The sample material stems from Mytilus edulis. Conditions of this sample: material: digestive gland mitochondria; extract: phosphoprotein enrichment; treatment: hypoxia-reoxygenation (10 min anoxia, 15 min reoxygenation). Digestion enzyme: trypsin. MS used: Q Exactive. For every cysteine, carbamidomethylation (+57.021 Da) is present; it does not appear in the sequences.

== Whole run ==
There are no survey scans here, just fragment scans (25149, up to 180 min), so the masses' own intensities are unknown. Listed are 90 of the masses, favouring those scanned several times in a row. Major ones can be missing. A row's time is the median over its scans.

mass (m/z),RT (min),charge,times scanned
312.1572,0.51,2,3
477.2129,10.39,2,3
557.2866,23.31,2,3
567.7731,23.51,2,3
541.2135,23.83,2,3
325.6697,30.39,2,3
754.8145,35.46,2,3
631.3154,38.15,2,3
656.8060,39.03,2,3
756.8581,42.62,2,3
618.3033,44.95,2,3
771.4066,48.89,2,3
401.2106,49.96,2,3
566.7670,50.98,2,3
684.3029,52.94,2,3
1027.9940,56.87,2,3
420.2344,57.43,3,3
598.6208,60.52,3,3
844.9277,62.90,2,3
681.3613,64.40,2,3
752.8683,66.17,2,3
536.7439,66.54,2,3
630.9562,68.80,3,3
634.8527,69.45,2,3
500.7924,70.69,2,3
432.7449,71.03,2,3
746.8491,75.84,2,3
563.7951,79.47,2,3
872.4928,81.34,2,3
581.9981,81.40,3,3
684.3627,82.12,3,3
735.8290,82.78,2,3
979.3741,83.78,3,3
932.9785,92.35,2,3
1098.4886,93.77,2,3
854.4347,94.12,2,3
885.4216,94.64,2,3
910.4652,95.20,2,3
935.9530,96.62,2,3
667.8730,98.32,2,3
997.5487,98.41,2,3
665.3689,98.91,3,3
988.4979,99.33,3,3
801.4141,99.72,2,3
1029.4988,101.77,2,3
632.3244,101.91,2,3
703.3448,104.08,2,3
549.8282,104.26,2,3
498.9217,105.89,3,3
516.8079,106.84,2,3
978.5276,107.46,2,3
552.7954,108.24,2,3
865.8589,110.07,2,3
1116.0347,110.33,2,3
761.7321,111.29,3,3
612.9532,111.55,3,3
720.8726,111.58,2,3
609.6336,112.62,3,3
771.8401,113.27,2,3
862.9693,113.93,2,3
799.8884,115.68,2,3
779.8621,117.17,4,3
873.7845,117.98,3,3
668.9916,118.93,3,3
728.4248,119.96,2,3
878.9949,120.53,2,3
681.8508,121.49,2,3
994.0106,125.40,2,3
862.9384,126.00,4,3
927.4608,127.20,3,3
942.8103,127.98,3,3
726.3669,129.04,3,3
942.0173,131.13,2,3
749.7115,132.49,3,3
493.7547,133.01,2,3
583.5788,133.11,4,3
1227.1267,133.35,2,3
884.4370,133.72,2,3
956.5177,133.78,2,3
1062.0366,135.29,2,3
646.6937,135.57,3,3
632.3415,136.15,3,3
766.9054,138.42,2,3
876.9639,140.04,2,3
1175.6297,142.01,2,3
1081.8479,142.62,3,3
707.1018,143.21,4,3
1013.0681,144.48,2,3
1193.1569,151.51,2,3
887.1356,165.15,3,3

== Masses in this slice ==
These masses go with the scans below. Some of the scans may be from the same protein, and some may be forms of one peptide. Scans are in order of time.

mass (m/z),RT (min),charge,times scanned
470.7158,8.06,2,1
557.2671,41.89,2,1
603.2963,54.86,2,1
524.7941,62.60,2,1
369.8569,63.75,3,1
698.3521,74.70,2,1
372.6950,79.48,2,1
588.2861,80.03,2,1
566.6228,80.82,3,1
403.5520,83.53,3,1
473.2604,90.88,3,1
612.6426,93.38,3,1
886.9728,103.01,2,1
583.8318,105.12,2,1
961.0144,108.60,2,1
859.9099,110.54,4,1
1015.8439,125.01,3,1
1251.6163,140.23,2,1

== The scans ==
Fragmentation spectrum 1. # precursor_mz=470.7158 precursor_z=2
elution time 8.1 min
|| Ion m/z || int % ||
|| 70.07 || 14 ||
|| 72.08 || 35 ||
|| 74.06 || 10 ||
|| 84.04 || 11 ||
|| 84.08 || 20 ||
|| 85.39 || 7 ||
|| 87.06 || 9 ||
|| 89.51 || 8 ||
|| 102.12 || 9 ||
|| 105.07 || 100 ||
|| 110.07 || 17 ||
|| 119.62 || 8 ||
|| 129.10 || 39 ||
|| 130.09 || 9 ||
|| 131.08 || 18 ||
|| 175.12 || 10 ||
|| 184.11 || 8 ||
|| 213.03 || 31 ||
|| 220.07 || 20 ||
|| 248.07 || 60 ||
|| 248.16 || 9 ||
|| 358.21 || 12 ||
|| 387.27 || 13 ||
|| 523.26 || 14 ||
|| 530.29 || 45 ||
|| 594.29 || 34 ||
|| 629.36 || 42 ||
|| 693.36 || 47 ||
Matches:
#1 SCVAM[Oxidation]QTK 99%
Fragment assignments:
- Imm-V, 72.08
- Imm-T, 74.06
- Imm-Q-NH3, 84.04
- Imm-K-NH3, 84.08
- y1-H2O, 129.10
- y1-NH3, 130.09
- a2, 220.07
- b2, 248.07
- y2, 248.16
- y3-H2O, 358.21
- y4, 523.26
- y5-CH4SO, 530.29
- y5, 594.29
- y6-CH4SO, 629.36
- y6, 693.36

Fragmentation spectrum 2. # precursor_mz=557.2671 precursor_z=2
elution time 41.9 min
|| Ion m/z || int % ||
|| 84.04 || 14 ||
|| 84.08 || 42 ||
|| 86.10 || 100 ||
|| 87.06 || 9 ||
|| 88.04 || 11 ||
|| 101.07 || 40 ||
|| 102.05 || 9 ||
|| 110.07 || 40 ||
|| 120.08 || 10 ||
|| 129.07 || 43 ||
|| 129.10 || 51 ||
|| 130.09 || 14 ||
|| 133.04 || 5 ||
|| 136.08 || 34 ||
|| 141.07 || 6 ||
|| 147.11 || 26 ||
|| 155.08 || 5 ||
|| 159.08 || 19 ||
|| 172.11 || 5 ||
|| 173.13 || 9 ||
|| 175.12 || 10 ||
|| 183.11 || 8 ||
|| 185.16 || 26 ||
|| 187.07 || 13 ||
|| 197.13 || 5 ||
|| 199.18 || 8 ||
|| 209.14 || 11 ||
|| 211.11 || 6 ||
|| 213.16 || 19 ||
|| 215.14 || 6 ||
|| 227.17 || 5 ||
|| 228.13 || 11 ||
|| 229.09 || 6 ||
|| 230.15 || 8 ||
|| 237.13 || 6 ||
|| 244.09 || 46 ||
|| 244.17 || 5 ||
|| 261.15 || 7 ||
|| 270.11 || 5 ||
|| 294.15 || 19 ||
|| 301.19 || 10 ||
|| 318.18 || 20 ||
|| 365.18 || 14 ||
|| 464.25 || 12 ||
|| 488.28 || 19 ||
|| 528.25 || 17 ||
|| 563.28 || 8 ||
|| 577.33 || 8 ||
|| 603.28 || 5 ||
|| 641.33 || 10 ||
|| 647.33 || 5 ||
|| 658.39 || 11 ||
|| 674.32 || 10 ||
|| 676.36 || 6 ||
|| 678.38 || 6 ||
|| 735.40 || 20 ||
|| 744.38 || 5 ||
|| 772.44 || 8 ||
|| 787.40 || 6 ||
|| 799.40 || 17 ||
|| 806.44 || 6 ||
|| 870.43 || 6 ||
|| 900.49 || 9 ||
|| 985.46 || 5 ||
Matches:
#1 GADAGTLYAM[Oxidation]K 99%
Fragment assignments:
- Imm-K-NH3, 84.08
- Imm-L/I, 86.10
- Imm-D, 88.04
- a2, 101.07
- b2, 129.07
- y1-H2O, 129.10
- y1-NH3, 130.09
- Imm-Y, 136.08
- int. GT-H2O, 141.07
- y1, 147.11
- int. GT, 159.08
- int. AD, 187.07
- int. TL-H2O, 197.13
- int. TL, 215.14
- y2-CH4SO, 230.15
- b3, 244.09
- y2, 294.15
- y3-CH4SO, 301.19
- y3, 365.18
- y4-CH4SO, 464.25
- y4, 528.25
- y5-CH4SO, 577.33
- y5, 641.33
- y6-CH4SO, 678.38
- y7-CH4SO, 735.40
- y7, 799.40
- y8-CH4SO, 806.44
- y8, 870.43
- y9, 985.46

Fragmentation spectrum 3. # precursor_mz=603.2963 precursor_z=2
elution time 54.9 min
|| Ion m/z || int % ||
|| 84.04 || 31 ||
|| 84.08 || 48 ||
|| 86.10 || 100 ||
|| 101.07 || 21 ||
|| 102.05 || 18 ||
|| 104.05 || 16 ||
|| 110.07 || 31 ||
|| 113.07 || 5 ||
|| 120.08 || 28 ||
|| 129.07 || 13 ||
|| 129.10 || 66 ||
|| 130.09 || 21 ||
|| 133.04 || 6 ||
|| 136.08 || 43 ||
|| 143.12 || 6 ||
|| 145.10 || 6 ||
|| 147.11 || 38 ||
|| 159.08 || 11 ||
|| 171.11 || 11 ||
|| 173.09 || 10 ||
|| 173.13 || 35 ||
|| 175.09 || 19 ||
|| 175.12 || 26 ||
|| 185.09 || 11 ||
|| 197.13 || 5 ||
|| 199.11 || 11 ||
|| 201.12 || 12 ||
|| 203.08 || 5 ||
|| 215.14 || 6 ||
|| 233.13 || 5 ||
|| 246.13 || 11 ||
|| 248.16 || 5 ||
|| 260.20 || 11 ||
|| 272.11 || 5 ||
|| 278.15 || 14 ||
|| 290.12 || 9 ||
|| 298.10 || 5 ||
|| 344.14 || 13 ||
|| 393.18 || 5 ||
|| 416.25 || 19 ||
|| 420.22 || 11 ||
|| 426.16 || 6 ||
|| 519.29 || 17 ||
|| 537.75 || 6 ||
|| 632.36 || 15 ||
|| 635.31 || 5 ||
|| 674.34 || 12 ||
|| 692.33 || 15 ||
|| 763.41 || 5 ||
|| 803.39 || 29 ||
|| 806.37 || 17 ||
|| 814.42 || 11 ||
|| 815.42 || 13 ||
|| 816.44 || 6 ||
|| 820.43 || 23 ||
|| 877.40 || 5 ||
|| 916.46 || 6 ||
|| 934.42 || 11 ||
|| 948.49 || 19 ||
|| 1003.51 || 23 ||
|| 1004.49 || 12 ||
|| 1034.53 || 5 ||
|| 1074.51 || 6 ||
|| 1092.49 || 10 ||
Matches:
#1 LGTGANGIEDMK 99%
Fragment assignments:
- Imm-E-H2O, 84.04
- Imm-K-NH3, 84.08
- Imm-L/I, 86.10
- Imm-E, 102.05
- Imm-M, 104.05
- y1-H2O, 129.10
- y1-NH3, 130.09
- a2, 143.12
- y1, 147.11
- b2, 171.11
- y2, 278.15
- y3, 393.18
- y11-H2O++, 537.75
- y5, 635.31
- y6, 692.33
- y7, 806.37
- y8, 877.40
- y9, 934.42
- y11, 1092.49

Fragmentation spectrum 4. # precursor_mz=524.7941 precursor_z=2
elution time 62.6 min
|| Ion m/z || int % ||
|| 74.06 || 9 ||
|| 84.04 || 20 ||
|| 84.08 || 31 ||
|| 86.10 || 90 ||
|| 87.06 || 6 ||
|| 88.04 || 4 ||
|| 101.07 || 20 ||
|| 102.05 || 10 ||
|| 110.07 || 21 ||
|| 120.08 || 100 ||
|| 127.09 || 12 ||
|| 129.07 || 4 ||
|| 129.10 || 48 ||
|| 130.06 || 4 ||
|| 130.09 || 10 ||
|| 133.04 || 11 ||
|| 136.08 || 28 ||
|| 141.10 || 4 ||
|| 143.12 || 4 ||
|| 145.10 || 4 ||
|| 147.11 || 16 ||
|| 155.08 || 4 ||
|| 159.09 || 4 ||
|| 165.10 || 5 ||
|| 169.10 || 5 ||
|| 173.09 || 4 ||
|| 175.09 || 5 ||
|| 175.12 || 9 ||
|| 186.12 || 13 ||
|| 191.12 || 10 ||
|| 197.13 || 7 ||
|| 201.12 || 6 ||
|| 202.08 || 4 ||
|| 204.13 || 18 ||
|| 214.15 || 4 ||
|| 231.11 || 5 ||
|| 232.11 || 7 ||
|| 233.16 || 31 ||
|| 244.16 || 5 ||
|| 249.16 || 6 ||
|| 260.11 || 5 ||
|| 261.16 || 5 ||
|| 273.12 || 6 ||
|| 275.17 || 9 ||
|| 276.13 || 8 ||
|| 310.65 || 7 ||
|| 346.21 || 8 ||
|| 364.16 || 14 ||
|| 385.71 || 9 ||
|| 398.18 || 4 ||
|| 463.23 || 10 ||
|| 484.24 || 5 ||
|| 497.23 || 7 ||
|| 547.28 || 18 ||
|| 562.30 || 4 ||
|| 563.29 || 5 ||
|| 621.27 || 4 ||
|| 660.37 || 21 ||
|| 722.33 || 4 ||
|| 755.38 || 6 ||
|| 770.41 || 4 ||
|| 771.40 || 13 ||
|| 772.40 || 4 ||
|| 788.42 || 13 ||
Matches:
#1 LFQLSNAAGK 99%
Fragment assignments:
- Imm-Q-NH3, 84.04
- Imm-K-NH3, 84.08
- Imm-L/I, 86.10
- Imm-N, 87.06
- Imm-Q, 101.07
- Imm-F, 120.08
- int. AG, 129.07
- y1-H2O, 129.10
- y1-NH3, 130.09
- y1, 147.11
- y2-H2O, 186.12
- int. LS, 201.12
- int. SN, 202.08
- y2, 204.13
- a2, 233.16
- b2, 261.16
- int. SNA, 273.12
- y3, 275.17
- int. FQ, 276.13
- y4, 346.21
- y8-H2O++, 385.71
- y6, 547.28
- y7, 660.37
- y8-H2O, 770.41
- y8-NH3, 771.40
- y8, 788.42

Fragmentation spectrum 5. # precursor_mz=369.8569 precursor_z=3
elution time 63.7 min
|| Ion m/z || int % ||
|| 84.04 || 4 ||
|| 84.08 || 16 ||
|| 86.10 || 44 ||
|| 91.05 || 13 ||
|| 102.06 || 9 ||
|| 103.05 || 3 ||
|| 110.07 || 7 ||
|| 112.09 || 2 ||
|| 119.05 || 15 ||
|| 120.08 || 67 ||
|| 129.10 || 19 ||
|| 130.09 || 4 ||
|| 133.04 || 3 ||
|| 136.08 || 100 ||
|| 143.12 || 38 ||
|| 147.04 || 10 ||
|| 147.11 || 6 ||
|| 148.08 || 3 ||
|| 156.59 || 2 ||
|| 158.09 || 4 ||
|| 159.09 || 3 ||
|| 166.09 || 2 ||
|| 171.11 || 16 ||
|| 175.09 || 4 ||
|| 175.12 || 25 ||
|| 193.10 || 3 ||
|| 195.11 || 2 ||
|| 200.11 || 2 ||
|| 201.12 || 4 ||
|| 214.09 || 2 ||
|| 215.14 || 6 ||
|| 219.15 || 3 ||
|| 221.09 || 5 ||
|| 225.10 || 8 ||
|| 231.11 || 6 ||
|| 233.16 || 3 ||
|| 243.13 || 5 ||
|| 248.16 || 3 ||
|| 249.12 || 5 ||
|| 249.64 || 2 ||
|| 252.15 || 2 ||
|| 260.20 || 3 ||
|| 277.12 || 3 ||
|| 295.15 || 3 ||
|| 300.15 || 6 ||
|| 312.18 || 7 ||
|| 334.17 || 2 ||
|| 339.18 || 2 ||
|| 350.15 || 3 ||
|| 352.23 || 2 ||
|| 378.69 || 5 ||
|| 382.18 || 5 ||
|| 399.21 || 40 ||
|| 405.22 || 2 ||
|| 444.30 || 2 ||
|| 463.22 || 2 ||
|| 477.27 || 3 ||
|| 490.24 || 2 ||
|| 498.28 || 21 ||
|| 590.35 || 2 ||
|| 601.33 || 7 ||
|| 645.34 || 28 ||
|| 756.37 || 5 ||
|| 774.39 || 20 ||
Matches:
#1 YGLEFVSHR 99%
Fragment assignments:
- Imm-E-H2O, 84.04
- Imm-L/I, 86.10
- Imm-E, 102.06
- Imm-H, 110.07
- Imm-R-NH3, 112.09
- Imm-F, 120.08
- Imm-Y, 136.08
- int. GL-CO, 143.12
- y2++, 156.59
- y1-NH3, 158.09
- int. GL, 171.11
- y1, 175.12
- a2, 193.10
- y3++, 200.11
- int. LE-CO, 215.14
- b2, 221.09
- int. SH, 225.10
- int. LE, 243.13
- int. EF-CO, 249.12
- y4++, 249.64
- int. EF, 277.12
- y2-NH3, 295.15
- int. GLE, 300.15
- y2, 312.18
- b3, 334.17
- y6-H2O++, 378.69
- y3-NH3, 382.18
- y3, 399.21
- b4, 463.22
- y4, 498.28
- y5, 645.34
- y6-H2O, 756.37
- y6, 774.39

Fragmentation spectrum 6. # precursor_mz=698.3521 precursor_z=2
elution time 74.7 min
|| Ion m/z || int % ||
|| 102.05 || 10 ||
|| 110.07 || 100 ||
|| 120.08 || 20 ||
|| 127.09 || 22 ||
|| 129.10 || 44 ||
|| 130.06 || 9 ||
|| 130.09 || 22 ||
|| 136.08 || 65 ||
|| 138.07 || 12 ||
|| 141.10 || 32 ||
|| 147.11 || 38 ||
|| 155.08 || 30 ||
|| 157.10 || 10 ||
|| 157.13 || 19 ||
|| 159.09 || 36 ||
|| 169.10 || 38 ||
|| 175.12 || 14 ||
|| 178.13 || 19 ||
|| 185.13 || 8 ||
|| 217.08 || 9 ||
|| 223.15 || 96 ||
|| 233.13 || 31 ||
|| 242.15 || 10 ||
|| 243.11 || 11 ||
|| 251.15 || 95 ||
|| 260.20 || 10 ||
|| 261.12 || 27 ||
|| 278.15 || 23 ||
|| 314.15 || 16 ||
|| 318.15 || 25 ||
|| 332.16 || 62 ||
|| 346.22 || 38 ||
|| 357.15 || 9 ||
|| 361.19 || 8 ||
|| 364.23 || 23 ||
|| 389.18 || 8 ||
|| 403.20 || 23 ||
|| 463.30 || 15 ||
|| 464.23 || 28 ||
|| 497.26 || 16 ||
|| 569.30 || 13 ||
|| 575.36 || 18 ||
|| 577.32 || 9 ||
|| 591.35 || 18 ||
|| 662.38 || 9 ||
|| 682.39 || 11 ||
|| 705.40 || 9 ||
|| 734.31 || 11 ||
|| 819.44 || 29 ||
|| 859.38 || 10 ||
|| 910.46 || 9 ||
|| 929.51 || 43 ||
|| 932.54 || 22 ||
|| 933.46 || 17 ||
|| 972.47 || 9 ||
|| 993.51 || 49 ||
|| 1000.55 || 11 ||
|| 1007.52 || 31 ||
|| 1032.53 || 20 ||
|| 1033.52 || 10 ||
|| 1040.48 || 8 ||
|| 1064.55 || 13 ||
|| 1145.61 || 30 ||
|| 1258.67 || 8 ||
Matches:
#1 GPYAPSMTPYAIK 99%
Fragment assignments:
- a2, 127.09
- y1-H2O, 129.10
- y1-NH3, 130.09
- Imm-Y, 136.08
- y1, 147.11
- b2, 155.08
- y2, 260.20
- b3, 318.15
- a4, 361.19
- b4, 389.18
- y5, 591.35
- y8, 910.46
- y9, 1007.52
Probable second peptide in the scan: HLIVNQNIWMK, 2+, precursor 698.38. Ions: b2 251.15, y2 278.15, b3 364.23, b4 463.30, y3 464.23, b7 819.44, y7 933.46, y8 1032.53, y9 1145.61

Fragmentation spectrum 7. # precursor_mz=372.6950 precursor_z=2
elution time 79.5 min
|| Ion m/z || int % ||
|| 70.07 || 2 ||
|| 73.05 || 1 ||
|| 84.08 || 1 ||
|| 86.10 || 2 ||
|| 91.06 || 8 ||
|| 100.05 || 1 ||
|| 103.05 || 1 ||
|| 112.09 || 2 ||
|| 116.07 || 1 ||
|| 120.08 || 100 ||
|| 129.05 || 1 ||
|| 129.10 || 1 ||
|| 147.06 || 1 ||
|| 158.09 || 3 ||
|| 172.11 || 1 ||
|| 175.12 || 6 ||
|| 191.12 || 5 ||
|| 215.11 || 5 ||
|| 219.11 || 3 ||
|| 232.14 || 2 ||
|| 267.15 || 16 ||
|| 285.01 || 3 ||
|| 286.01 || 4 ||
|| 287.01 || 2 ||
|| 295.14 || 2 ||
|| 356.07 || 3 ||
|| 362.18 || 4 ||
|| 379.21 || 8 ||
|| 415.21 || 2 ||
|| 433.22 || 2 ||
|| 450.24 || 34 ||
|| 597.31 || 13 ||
Matches: unassigned

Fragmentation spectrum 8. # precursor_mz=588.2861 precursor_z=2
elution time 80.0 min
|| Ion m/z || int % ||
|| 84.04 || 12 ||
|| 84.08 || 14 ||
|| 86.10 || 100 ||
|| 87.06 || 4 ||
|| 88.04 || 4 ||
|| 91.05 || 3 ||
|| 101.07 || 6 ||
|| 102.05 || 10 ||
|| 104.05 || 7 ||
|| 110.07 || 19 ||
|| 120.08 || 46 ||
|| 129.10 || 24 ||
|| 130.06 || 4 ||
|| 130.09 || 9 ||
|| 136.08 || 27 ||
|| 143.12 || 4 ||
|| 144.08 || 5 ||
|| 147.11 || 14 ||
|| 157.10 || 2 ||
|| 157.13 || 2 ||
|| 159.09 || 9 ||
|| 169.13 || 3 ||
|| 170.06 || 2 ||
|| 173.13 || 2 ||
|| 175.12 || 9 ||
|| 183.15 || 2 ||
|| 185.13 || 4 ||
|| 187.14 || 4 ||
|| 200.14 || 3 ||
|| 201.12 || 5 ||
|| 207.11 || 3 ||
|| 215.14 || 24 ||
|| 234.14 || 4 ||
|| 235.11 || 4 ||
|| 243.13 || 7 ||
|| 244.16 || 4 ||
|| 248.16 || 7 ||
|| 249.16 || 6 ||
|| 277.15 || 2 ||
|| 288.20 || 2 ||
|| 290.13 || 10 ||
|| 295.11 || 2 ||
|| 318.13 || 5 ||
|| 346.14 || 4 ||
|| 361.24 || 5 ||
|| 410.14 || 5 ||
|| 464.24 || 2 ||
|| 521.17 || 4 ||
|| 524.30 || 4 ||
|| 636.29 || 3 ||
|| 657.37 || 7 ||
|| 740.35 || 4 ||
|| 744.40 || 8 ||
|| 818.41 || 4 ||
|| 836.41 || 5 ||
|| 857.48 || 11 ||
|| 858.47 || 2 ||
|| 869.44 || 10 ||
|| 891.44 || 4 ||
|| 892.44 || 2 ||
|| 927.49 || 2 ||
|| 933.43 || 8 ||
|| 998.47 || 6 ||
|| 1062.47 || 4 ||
Matches:
#1 IEDFM[Oxidation]YLTK 99%
Fragment assignments:
- Imm-E-H2O, 84.04
- Imm-K-NH3, 84.08
- Imm-L/I, 86.10
- Imm-D, 88.04
- Imm-E, 102.05
- Imm-M, 104.05
- Imm-F, 120.08
- y1-H2O, 129.10
- y1-NH3, 130.09
- Imm-Y, 136.08
- y1, 147.11
- a2, 215.14
- b2, 243.13
- y2, 248.16
- int. YL-CO, 249.16
- int. YL, 277.15
- int. FM[Oxidation], 295.11
- y3, 361.24
- int. DFM[Oxidation], 410.14
- y4, 524.30
- y6, 818.41
- y7-CH4SO, 869.44
- y7, 933.43
- y8-CH4SO, 998.47
- y8, 1062.47

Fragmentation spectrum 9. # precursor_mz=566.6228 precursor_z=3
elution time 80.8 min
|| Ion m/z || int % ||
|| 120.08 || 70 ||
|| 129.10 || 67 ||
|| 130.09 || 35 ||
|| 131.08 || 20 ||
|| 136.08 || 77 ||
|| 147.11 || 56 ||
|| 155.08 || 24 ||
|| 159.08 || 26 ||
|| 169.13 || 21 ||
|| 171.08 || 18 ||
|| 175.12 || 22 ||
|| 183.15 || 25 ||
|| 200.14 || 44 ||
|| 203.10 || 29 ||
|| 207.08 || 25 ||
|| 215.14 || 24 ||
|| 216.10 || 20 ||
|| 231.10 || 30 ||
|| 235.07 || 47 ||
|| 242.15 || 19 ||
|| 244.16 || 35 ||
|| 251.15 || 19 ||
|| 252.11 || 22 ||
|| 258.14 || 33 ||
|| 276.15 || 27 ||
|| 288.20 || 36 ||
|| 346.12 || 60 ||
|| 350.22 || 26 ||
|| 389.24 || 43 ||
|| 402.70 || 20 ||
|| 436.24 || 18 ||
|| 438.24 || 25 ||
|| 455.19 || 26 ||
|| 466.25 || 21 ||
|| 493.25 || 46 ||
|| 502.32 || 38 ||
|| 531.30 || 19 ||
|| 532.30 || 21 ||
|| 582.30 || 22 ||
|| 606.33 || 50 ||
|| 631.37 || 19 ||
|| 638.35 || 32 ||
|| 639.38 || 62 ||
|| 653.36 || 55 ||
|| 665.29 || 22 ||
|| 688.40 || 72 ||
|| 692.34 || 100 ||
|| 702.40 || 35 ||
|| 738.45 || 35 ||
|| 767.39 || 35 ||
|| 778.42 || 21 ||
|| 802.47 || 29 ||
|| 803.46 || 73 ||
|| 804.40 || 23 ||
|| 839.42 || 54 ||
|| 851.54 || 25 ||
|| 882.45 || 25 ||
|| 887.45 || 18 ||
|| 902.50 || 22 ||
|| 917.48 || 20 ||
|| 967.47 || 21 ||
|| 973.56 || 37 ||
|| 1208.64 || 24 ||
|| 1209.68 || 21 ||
Matches:
#1 M[Oxidation]SGTPGGNELVHILEK 99%
Fragment assignments:
- y1-H2O, 129.10
- y1-NH3, 130.09
- y1, 147.11
- b2-CH4SO, 171.08
- a2, 207.08
- b2, 235.07
- y2-H2O, 258.14
- y2, 276.15
- int. LVH, 350.22
- y3, 389.24
- int. PGGNE, 455.19
- y4, 502.32
- y5, 639.38
- y12++, 653.36
- y6, 738.45
- y15-NH3++, 767.39
- y7, 851.54

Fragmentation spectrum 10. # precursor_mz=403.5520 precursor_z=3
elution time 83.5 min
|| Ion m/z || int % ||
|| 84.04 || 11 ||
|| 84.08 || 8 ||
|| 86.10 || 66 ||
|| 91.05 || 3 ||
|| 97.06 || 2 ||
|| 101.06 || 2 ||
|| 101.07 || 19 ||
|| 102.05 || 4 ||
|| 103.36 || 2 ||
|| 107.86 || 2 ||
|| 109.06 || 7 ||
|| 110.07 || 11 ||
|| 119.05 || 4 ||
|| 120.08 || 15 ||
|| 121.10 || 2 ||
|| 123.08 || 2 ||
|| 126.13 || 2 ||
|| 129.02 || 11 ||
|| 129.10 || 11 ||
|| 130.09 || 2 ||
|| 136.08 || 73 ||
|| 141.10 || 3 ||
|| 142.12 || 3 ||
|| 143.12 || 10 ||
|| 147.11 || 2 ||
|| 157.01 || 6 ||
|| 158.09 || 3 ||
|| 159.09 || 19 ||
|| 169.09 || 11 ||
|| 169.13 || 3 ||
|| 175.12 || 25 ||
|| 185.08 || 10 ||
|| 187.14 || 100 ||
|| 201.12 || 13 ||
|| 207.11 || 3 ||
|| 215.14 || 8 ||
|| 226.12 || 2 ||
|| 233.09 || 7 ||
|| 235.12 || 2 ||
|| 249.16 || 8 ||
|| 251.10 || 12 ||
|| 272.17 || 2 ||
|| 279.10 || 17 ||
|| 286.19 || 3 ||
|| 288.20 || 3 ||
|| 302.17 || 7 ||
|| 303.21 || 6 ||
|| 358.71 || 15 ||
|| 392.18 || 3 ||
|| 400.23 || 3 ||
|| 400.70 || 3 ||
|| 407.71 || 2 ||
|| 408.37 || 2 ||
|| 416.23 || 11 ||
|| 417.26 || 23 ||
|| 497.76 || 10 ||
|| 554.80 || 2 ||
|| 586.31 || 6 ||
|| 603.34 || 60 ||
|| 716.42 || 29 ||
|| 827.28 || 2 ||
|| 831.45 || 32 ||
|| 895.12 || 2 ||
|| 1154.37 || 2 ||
Matches:
#1 TLYDIWNKR 99%
Fragment assignments:
- Imm-K-NH3, 84.08
- Imm-L/I, 86.10
- Imm-Y, 136.08
- y1-NH3, 158.09
- Imm-W, 159.09
- y1, 175.12
- a2, 187.14
- b2, 215.14
- int. YD-CO, 251.10
- int. YD, 279.10
- y2-NH3, 286.19
- y4++, 302.17
- y2, 303.21
- y5++, 358.71
- int. LYD, 392.18
- y3-NH3, 400.23
- y6-NH3++, 407.71
- y6++, 416.23
- y3, 417.26
- y7++, 497.76
- y4-NH3, 586.31
- y4, 603.34
- y5, 716.42
- y6, 831.45

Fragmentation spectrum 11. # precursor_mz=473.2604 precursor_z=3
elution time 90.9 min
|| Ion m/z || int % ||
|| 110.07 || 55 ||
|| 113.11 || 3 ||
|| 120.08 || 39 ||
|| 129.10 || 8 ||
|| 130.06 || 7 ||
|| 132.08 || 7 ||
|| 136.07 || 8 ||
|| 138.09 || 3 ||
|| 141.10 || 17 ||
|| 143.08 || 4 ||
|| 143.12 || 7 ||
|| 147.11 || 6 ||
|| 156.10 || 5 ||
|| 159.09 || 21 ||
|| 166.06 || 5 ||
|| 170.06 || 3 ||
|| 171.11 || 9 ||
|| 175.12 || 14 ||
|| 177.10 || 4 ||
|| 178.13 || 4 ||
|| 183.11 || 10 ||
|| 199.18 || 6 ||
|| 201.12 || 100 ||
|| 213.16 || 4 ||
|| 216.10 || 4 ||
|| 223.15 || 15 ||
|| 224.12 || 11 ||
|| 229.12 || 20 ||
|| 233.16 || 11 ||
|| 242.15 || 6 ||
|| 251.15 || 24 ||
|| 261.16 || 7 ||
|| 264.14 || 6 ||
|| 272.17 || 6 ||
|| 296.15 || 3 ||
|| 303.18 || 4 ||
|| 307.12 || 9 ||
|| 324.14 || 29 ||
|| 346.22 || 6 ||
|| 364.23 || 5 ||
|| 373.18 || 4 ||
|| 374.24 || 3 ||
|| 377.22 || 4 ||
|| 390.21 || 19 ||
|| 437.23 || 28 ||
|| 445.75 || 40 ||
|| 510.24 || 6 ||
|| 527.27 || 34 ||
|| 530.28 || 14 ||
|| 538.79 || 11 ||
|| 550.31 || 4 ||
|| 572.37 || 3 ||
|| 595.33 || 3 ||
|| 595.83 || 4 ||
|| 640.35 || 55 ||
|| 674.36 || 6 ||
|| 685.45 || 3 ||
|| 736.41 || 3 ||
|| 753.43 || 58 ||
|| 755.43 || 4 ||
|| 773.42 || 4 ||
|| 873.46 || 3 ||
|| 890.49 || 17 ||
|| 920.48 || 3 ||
Matches:
#1 DLIWHLIHSQR 99%
Fragment assignments:
- Imm-H, 110.07
- Imm-W, 159.09
- y1, 175.12
- a2, 201.12
- int. SQ, 216.10
- int. HL-CO, 223.15
- b2, 229.12
- int. HL, 251.15
- y4++, 264.14
- int. WH-CO, 296.15
- y2, 303.18
- int. WH, 324.14
- int. HLI, 364.23
- y3-NH3, 373.18
- y6++, 377.22
- y3, 390.21
- int. IWH, 437.23
- y7++, 445.75
- y4-NH3, 510.24
- y4, 527.27
- y8-NH3++, 530.28
- y8++, 538.79
- int. LIWH, 550.31
- y9++, 595.33
- y9++ iso1, 595.83
- y5, 640.35
- y6-NH3, 736.41
- y6, 753.43
- y7-NH3, 873.46
- y7, 890.49

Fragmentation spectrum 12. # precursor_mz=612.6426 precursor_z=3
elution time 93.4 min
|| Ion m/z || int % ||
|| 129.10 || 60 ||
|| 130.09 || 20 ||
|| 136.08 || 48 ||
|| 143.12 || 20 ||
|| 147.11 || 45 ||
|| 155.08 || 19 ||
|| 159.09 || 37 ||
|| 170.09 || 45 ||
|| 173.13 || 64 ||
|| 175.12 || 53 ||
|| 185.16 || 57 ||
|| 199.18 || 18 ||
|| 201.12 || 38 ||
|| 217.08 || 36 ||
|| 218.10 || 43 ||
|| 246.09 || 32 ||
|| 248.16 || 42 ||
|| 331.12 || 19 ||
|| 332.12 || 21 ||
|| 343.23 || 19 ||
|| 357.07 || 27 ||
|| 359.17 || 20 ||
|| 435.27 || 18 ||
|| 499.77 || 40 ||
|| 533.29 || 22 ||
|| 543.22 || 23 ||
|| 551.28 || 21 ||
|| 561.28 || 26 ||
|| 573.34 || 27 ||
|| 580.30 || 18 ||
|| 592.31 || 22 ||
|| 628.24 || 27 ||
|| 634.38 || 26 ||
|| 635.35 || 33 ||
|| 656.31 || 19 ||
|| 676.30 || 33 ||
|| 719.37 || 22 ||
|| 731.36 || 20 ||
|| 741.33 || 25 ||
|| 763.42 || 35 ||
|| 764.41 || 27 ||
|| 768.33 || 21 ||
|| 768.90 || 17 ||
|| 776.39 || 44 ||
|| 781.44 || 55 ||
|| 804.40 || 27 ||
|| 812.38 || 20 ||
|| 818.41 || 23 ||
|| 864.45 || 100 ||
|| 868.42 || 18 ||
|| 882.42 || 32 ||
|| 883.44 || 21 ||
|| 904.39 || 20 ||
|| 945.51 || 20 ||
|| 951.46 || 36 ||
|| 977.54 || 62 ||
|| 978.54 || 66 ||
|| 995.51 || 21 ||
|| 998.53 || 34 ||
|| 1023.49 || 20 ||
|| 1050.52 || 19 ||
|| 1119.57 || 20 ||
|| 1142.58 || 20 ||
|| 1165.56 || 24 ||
Matches:
#1 VINNDHFLYWGEVTK with an M+1 precursor 95%
Fragment assignments:
- y1-H2O, 129.10
- y1-NH3, 130.09
- Imm-Y, 136.08
- y1, 147.11
- Imm-W, 159.09
- a2, 185.16
- y2, 248.16
- y5, 533.29
- int. HFLY, 561.28
- b6-NH3, 676.30
- y6, 719.37
- y14++, 868.42
- y7, 882.42
- y8, 995.51
- y9, 1142.58

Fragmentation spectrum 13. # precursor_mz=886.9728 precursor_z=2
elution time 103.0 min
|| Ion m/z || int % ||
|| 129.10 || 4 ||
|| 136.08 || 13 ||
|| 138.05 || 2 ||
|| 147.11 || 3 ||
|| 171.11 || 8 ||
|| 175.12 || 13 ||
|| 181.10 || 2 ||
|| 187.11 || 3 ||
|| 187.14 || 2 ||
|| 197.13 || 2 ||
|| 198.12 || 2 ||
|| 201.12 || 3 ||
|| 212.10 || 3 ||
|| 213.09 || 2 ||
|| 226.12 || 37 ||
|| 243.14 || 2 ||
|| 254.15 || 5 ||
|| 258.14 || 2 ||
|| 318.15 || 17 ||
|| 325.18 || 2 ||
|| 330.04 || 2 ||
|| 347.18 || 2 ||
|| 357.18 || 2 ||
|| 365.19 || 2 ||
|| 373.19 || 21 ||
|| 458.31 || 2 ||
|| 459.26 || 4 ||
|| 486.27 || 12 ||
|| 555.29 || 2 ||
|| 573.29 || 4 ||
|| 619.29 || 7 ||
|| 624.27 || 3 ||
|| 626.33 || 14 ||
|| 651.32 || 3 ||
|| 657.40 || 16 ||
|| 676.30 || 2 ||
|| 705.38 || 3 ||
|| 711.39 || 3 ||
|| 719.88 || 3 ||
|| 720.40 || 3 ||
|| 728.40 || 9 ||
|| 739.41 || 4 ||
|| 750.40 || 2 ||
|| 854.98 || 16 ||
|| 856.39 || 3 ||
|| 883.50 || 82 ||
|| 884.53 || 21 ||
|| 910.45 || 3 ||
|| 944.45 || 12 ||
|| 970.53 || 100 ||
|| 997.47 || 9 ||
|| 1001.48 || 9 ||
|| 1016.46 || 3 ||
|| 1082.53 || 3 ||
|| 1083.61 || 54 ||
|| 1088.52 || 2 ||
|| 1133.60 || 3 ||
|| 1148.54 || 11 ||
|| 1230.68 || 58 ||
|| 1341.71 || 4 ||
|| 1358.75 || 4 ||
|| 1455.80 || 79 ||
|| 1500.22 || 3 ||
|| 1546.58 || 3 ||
Matches:
#1 LGM[Oxidation]PQFLSPEAQGLLR 99%
Fragment assignments:
- b2, 171.11
- y1, 175.12
- int. PQ-CO, 198.12
- int. LS, 201.12
- int. PQ, 226.12
- b3-CH4SO, 254.15
- b3, 318.15
- int. PQF, 373.19
- y4, 458.31
- int. PQFL, 486.27
- b6-CH4SO, 626.33
- y6, 657.40
- y13-NH3++, 719.88
- y13++, 728.40
- precursor-CH4SO++, 854.98
- y8, 883.50
- y9, 970.53
- y10, 1083.61
- y11, 1230.68
- y12-NH3, 1341.71
- y12, 1358.75
- y13, 1455.80

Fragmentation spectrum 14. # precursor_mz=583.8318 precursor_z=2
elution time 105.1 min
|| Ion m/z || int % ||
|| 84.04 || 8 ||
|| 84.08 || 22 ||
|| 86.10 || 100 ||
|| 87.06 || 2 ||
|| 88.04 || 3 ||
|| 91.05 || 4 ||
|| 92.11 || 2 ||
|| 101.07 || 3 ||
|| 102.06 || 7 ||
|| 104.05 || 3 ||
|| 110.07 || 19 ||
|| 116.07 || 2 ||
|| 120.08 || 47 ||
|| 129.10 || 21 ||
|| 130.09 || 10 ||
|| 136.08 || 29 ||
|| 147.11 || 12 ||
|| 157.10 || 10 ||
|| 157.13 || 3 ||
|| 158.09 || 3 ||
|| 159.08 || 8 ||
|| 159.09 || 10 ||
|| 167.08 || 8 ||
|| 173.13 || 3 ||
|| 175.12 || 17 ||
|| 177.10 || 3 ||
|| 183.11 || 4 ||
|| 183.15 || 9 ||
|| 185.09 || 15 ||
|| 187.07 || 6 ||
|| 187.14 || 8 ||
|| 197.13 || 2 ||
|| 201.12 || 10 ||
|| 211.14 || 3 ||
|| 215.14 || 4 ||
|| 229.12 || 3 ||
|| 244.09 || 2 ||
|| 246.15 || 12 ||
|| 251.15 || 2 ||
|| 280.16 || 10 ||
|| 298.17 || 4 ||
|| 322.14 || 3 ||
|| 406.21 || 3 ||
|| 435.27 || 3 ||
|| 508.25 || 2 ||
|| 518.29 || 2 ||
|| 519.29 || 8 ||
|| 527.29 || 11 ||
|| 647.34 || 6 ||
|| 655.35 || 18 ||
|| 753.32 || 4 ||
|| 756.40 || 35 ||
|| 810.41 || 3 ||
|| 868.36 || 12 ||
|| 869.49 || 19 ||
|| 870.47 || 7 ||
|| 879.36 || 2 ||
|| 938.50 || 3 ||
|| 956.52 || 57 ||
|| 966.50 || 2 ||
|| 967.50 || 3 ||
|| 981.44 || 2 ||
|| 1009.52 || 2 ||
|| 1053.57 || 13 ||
Matches:
#1 IPSLTGYFIR 99%
Fragment assignments:
- Imm-L/I, 86.10
- Imm-F, 120.08
- Imm-Y, 136.08
- int. PS-CO, 157.10
- y1-NH3, 158.09
- int. TG, 159.08
- int. PS-H2O, 167.08
- int. SL-CO, 173.13
- y1, 175.12
- int. SL-H2O, 183.11
- a2, 183.15
- int. PS, 185.09
- int. LT-CO, 187.14
- int. LT-H2O, 197.13
- int. SL, 201.12
- b2, 211.14
- int. LT, 215.14
- b3-H2O, 280.16
- b3, 298.17
- int. TGY, 322.14
- y3, 435.27
- y9-H2O++, 518.29
- y9++, 527.29
- y5, 655.35
- y6, 756.40
- y7, 869.49
- y8-H2O, 938.50
- y8, 956.52
- y9, 1053.57

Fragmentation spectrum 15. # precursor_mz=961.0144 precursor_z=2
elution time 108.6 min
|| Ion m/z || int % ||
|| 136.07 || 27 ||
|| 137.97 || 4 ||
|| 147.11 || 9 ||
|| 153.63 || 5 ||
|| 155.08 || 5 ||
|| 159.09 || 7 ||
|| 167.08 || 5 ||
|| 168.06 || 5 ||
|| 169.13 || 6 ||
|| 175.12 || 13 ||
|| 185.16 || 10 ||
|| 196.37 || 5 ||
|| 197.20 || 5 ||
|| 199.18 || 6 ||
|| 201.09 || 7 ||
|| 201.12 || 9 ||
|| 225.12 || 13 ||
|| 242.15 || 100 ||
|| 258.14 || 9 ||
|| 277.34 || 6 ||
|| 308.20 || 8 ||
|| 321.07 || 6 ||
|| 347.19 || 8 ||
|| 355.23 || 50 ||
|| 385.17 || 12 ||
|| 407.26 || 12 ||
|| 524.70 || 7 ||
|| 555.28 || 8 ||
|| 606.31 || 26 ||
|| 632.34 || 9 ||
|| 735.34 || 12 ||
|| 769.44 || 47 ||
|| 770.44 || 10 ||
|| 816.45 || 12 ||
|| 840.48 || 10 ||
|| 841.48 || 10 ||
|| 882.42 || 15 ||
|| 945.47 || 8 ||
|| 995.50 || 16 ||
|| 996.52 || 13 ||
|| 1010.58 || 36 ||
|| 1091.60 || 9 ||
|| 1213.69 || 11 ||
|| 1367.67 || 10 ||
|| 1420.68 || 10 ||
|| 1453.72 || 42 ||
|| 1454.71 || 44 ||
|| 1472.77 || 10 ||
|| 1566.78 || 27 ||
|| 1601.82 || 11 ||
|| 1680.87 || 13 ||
Matches:
#1 IQLISGNTVLFESATAEK 99%
Fragment assignments:
- y1, 147.11
- int. AE, 201.09
- int. IS, 201.12
- b2-NH3, 225.12
- b2, 242.15
- y2-H2O, 258.14
- y3, 347.19
- b3, 355.23
- y6, 606.31
- y7, 735.34
- y8, 882.42
- y9, 995.50
- y14, 1453.72
- y14 iso1, 1454.71
- y15, 1566.78

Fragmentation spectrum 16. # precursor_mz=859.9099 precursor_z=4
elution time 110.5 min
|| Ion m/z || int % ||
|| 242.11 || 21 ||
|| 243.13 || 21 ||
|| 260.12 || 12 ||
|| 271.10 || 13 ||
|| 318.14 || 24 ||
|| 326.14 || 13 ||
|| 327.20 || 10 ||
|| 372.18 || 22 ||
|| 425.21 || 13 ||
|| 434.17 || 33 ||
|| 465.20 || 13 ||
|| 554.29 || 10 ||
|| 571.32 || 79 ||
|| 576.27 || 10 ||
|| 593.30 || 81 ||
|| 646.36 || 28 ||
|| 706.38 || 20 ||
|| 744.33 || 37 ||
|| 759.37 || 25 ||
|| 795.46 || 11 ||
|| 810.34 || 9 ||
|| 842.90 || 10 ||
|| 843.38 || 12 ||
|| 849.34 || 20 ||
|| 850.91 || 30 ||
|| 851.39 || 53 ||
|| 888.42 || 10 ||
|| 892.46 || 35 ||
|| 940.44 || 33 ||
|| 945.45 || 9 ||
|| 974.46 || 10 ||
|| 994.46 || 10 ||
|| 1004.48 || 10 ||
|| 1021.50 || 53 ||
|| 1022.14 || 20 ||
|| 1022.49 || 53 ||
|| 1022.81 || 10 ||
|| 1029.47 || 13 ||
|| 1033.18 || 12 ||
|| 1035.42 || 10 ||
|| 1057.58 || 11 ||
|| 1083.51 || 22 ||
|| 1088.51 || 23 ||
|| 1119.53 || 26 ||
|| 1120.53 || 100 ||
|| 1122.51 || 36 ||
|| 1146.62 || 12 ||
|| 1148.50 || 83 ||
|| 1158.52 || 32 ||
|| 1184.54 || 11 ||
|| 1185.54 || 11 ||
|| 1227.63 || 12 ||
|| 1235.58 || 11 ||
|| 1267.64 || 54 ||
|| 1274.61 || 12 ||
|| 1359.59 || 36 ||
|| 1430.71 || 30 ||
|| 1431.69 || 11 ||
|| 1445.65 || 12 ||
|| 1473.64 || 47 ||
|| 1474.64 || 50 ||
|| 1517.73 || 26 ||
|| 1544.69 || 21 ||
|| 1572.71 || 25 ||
Matches:
#1 TGTLTEDGLDMHSVVPVENDNLDKEYTDLSK with an M+1 precursor 45%
#2 KQGSTENLGVNGNGVQYHSPSGSM[Oxidation]ERLSPFSR 20%
More than one sequence is compatible with the scan.
Fragment assignments, assuming the first:
- b3-H2O, 242.11
- b3, 260.12
- b9, 888.42
- y16++, 940.44
- y22++, 1274.61

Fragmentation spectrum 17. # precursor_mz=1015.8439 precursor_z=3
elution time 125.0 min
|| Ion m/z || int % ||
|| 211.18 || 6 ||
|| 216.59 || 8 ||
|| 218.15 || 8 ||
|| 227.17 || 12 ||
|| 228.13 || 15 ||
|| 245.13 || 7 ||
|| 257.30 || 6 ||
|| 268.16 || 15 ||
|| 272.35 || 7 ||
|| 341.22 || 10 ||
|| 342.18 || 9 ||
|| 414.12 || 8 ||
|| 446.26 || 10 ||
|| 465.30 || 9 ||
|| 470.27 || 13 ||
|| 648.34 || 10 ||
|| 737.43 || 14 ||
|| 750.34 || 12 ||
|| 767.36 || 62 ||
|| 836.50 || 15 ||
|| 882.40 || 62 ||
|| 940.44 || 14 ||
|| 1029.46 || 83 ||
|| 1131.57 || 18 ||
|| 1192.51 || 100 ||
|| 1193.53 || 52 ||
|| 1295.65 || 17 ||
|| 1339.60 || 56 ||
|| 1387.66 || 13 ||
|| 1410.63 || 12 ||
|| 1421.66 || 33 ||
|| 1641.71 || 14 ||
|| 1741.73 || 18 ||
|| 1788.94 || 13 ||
Matches:
#1 ILNPPFKPAVVQTDDAFYFDQEFTSR 90%
Fragment assignments:
- b2, 227.17
- int. LN, 228.13
- int. PF, 245.13
- int. PAV, 268.16
- b3, 341.22
- int. PPF, 342.18
- int. PPFK, 470.27
- y6-NH3, 750.34
- y6, 767.36
- y7, 882.40
- y24+++, 940.44
- y8, 1029.46
- b20-NH3++, 1131.57
- y9, 1192.51
- y10, 1339.60
- y11, 1410.63
- y14, 1741.73

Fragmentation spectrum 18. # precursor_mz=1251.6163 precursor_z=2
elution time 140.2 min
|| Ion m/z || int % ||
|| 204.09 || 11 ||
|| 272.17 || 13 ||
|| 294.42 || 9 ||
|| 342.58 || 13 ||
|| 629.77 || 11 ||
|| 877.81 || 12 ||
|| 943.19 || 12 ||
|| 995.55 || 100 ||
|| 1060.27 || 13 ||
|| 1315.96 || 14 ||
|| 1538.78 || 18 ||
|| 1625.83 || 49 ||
Matches:
#1 GGDEYIEISSEDLVPGDVIEIPR 60%
Fragment assignments:
- y2, 272.17
- y9, 995.55
- y14, 1538.78
- y15, 1625.83

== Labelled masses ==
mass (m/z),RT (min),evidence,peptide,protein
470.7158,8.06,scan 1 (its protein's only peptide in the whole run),SCVAM[Oxidation]QTK,MRC (A0A8S3VHE5) (rests on one peptide)
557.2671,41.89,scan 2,GADAGTLYAM[Oxidation]K,non-specific serine/threonine protein kinase (A0A8S3RZG8)
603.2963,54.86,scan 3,LGTGANGIEDMK,non-specific serine/threonine protein kinase (A0A8S3RZG8)
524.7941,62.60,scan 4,LFQLSNAAGK,HP domain-containing protein (A0A8S3SYM4)
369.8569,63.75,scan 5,YGLEFVSHR,Transglutaminase-like domain-containing protein (A0A8S3PUC9)
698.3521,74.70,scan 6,GPYAPSMTPYAIK,Failed axon connections homolog (A0A8S3TF18)
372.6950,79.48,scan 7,unknown,-
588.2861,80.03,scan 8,IEDFM[Oxidation]YLTK,Glutamate carboxypeptidase 2 (A0A8S3QRK2)
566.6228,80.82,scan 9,M[Oxidation]SGTPGGNELVHILEK,Glutamate carboxypeptidase 2 (A0A8S3QRK2)
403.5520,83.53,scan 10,TLYDIWNKR,Glutamate carboxypeptidase 2 (A0A8S3QRK2)
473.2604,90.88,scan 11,DLIWHLIHSQR,Transglutaminase-like domain-containing protein (A0A8S3PUC9)
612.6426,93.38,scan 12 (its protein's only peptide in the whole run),VINNDHFLYWGEVTK with an M+1 precursor,ARHGAP5 (A0A8S3RMI4) (rests on one peptide)
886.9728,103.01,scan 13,LGM[Oxidation]PQFLSPEAQGLLR,non-specific serine/threonine protein kinase (A0A8S3RZG8)
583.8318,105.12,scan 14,IPSLTGYFIR,Failed axon connections homolog (A0A8S3TF18)
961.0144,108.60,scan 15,IQLISGNTVLFESATAEK,Glutamate carboxypeptidase 2 (A0A8S3QRK2)
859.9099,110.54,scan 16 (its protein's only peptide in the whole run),TGTLTEDGLDMHSVVPVENDNLDKEYTDLSK with an M+1 precursor (only a guess),"Cation-transporting ATPase (A0A8S3V981), if the peptide is right (rests on one peptide)"
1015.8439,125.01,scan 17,ILNPPFKPAVVQTDDAFYFDQEFTSR,non-specific serine/threonine protein kinase (A0A8S3RZG8)
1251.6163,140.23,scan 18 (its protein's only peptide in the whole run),GGDEYIEISSEDLVPGDVIEIPR (uncertain),"Cation-transporting ATPase (A0A8S3V981), if the peptide is right (rests on one peptide)"

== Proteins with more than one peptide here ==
- Scans 2, 3, 13 and 17: 4 peptides of non-specific serine/threonine protein kinase (MEDL_26216, A0A8S3RZG8). These scans cover residues 81-91, 276-291, 302-313 and 330-355 of its 656 residues.
- Scans 5 and 11: 2 peptides of Transglutaminase-like domain-containing protein (MEDL_2369, A0A8S3PUC9). These scans cover residues 59-69 and 847-855 of its 868 residues.
- Scans 6 and 14: 2 peptides of Failed axon connections homolog (MEDL_43008, A0A8S3TF18). These scans cover residues 54-66 and 166-175 of its 283 residues.
- Scans 8, 9, 10 and 15: 4 peptides of Glutamate carboxypeptidase 2 (MEDL_12148, A0A8S3QRK2). These scans cover residues 140-155, 185-202, 238-246 and 541-549 of its 795 residues.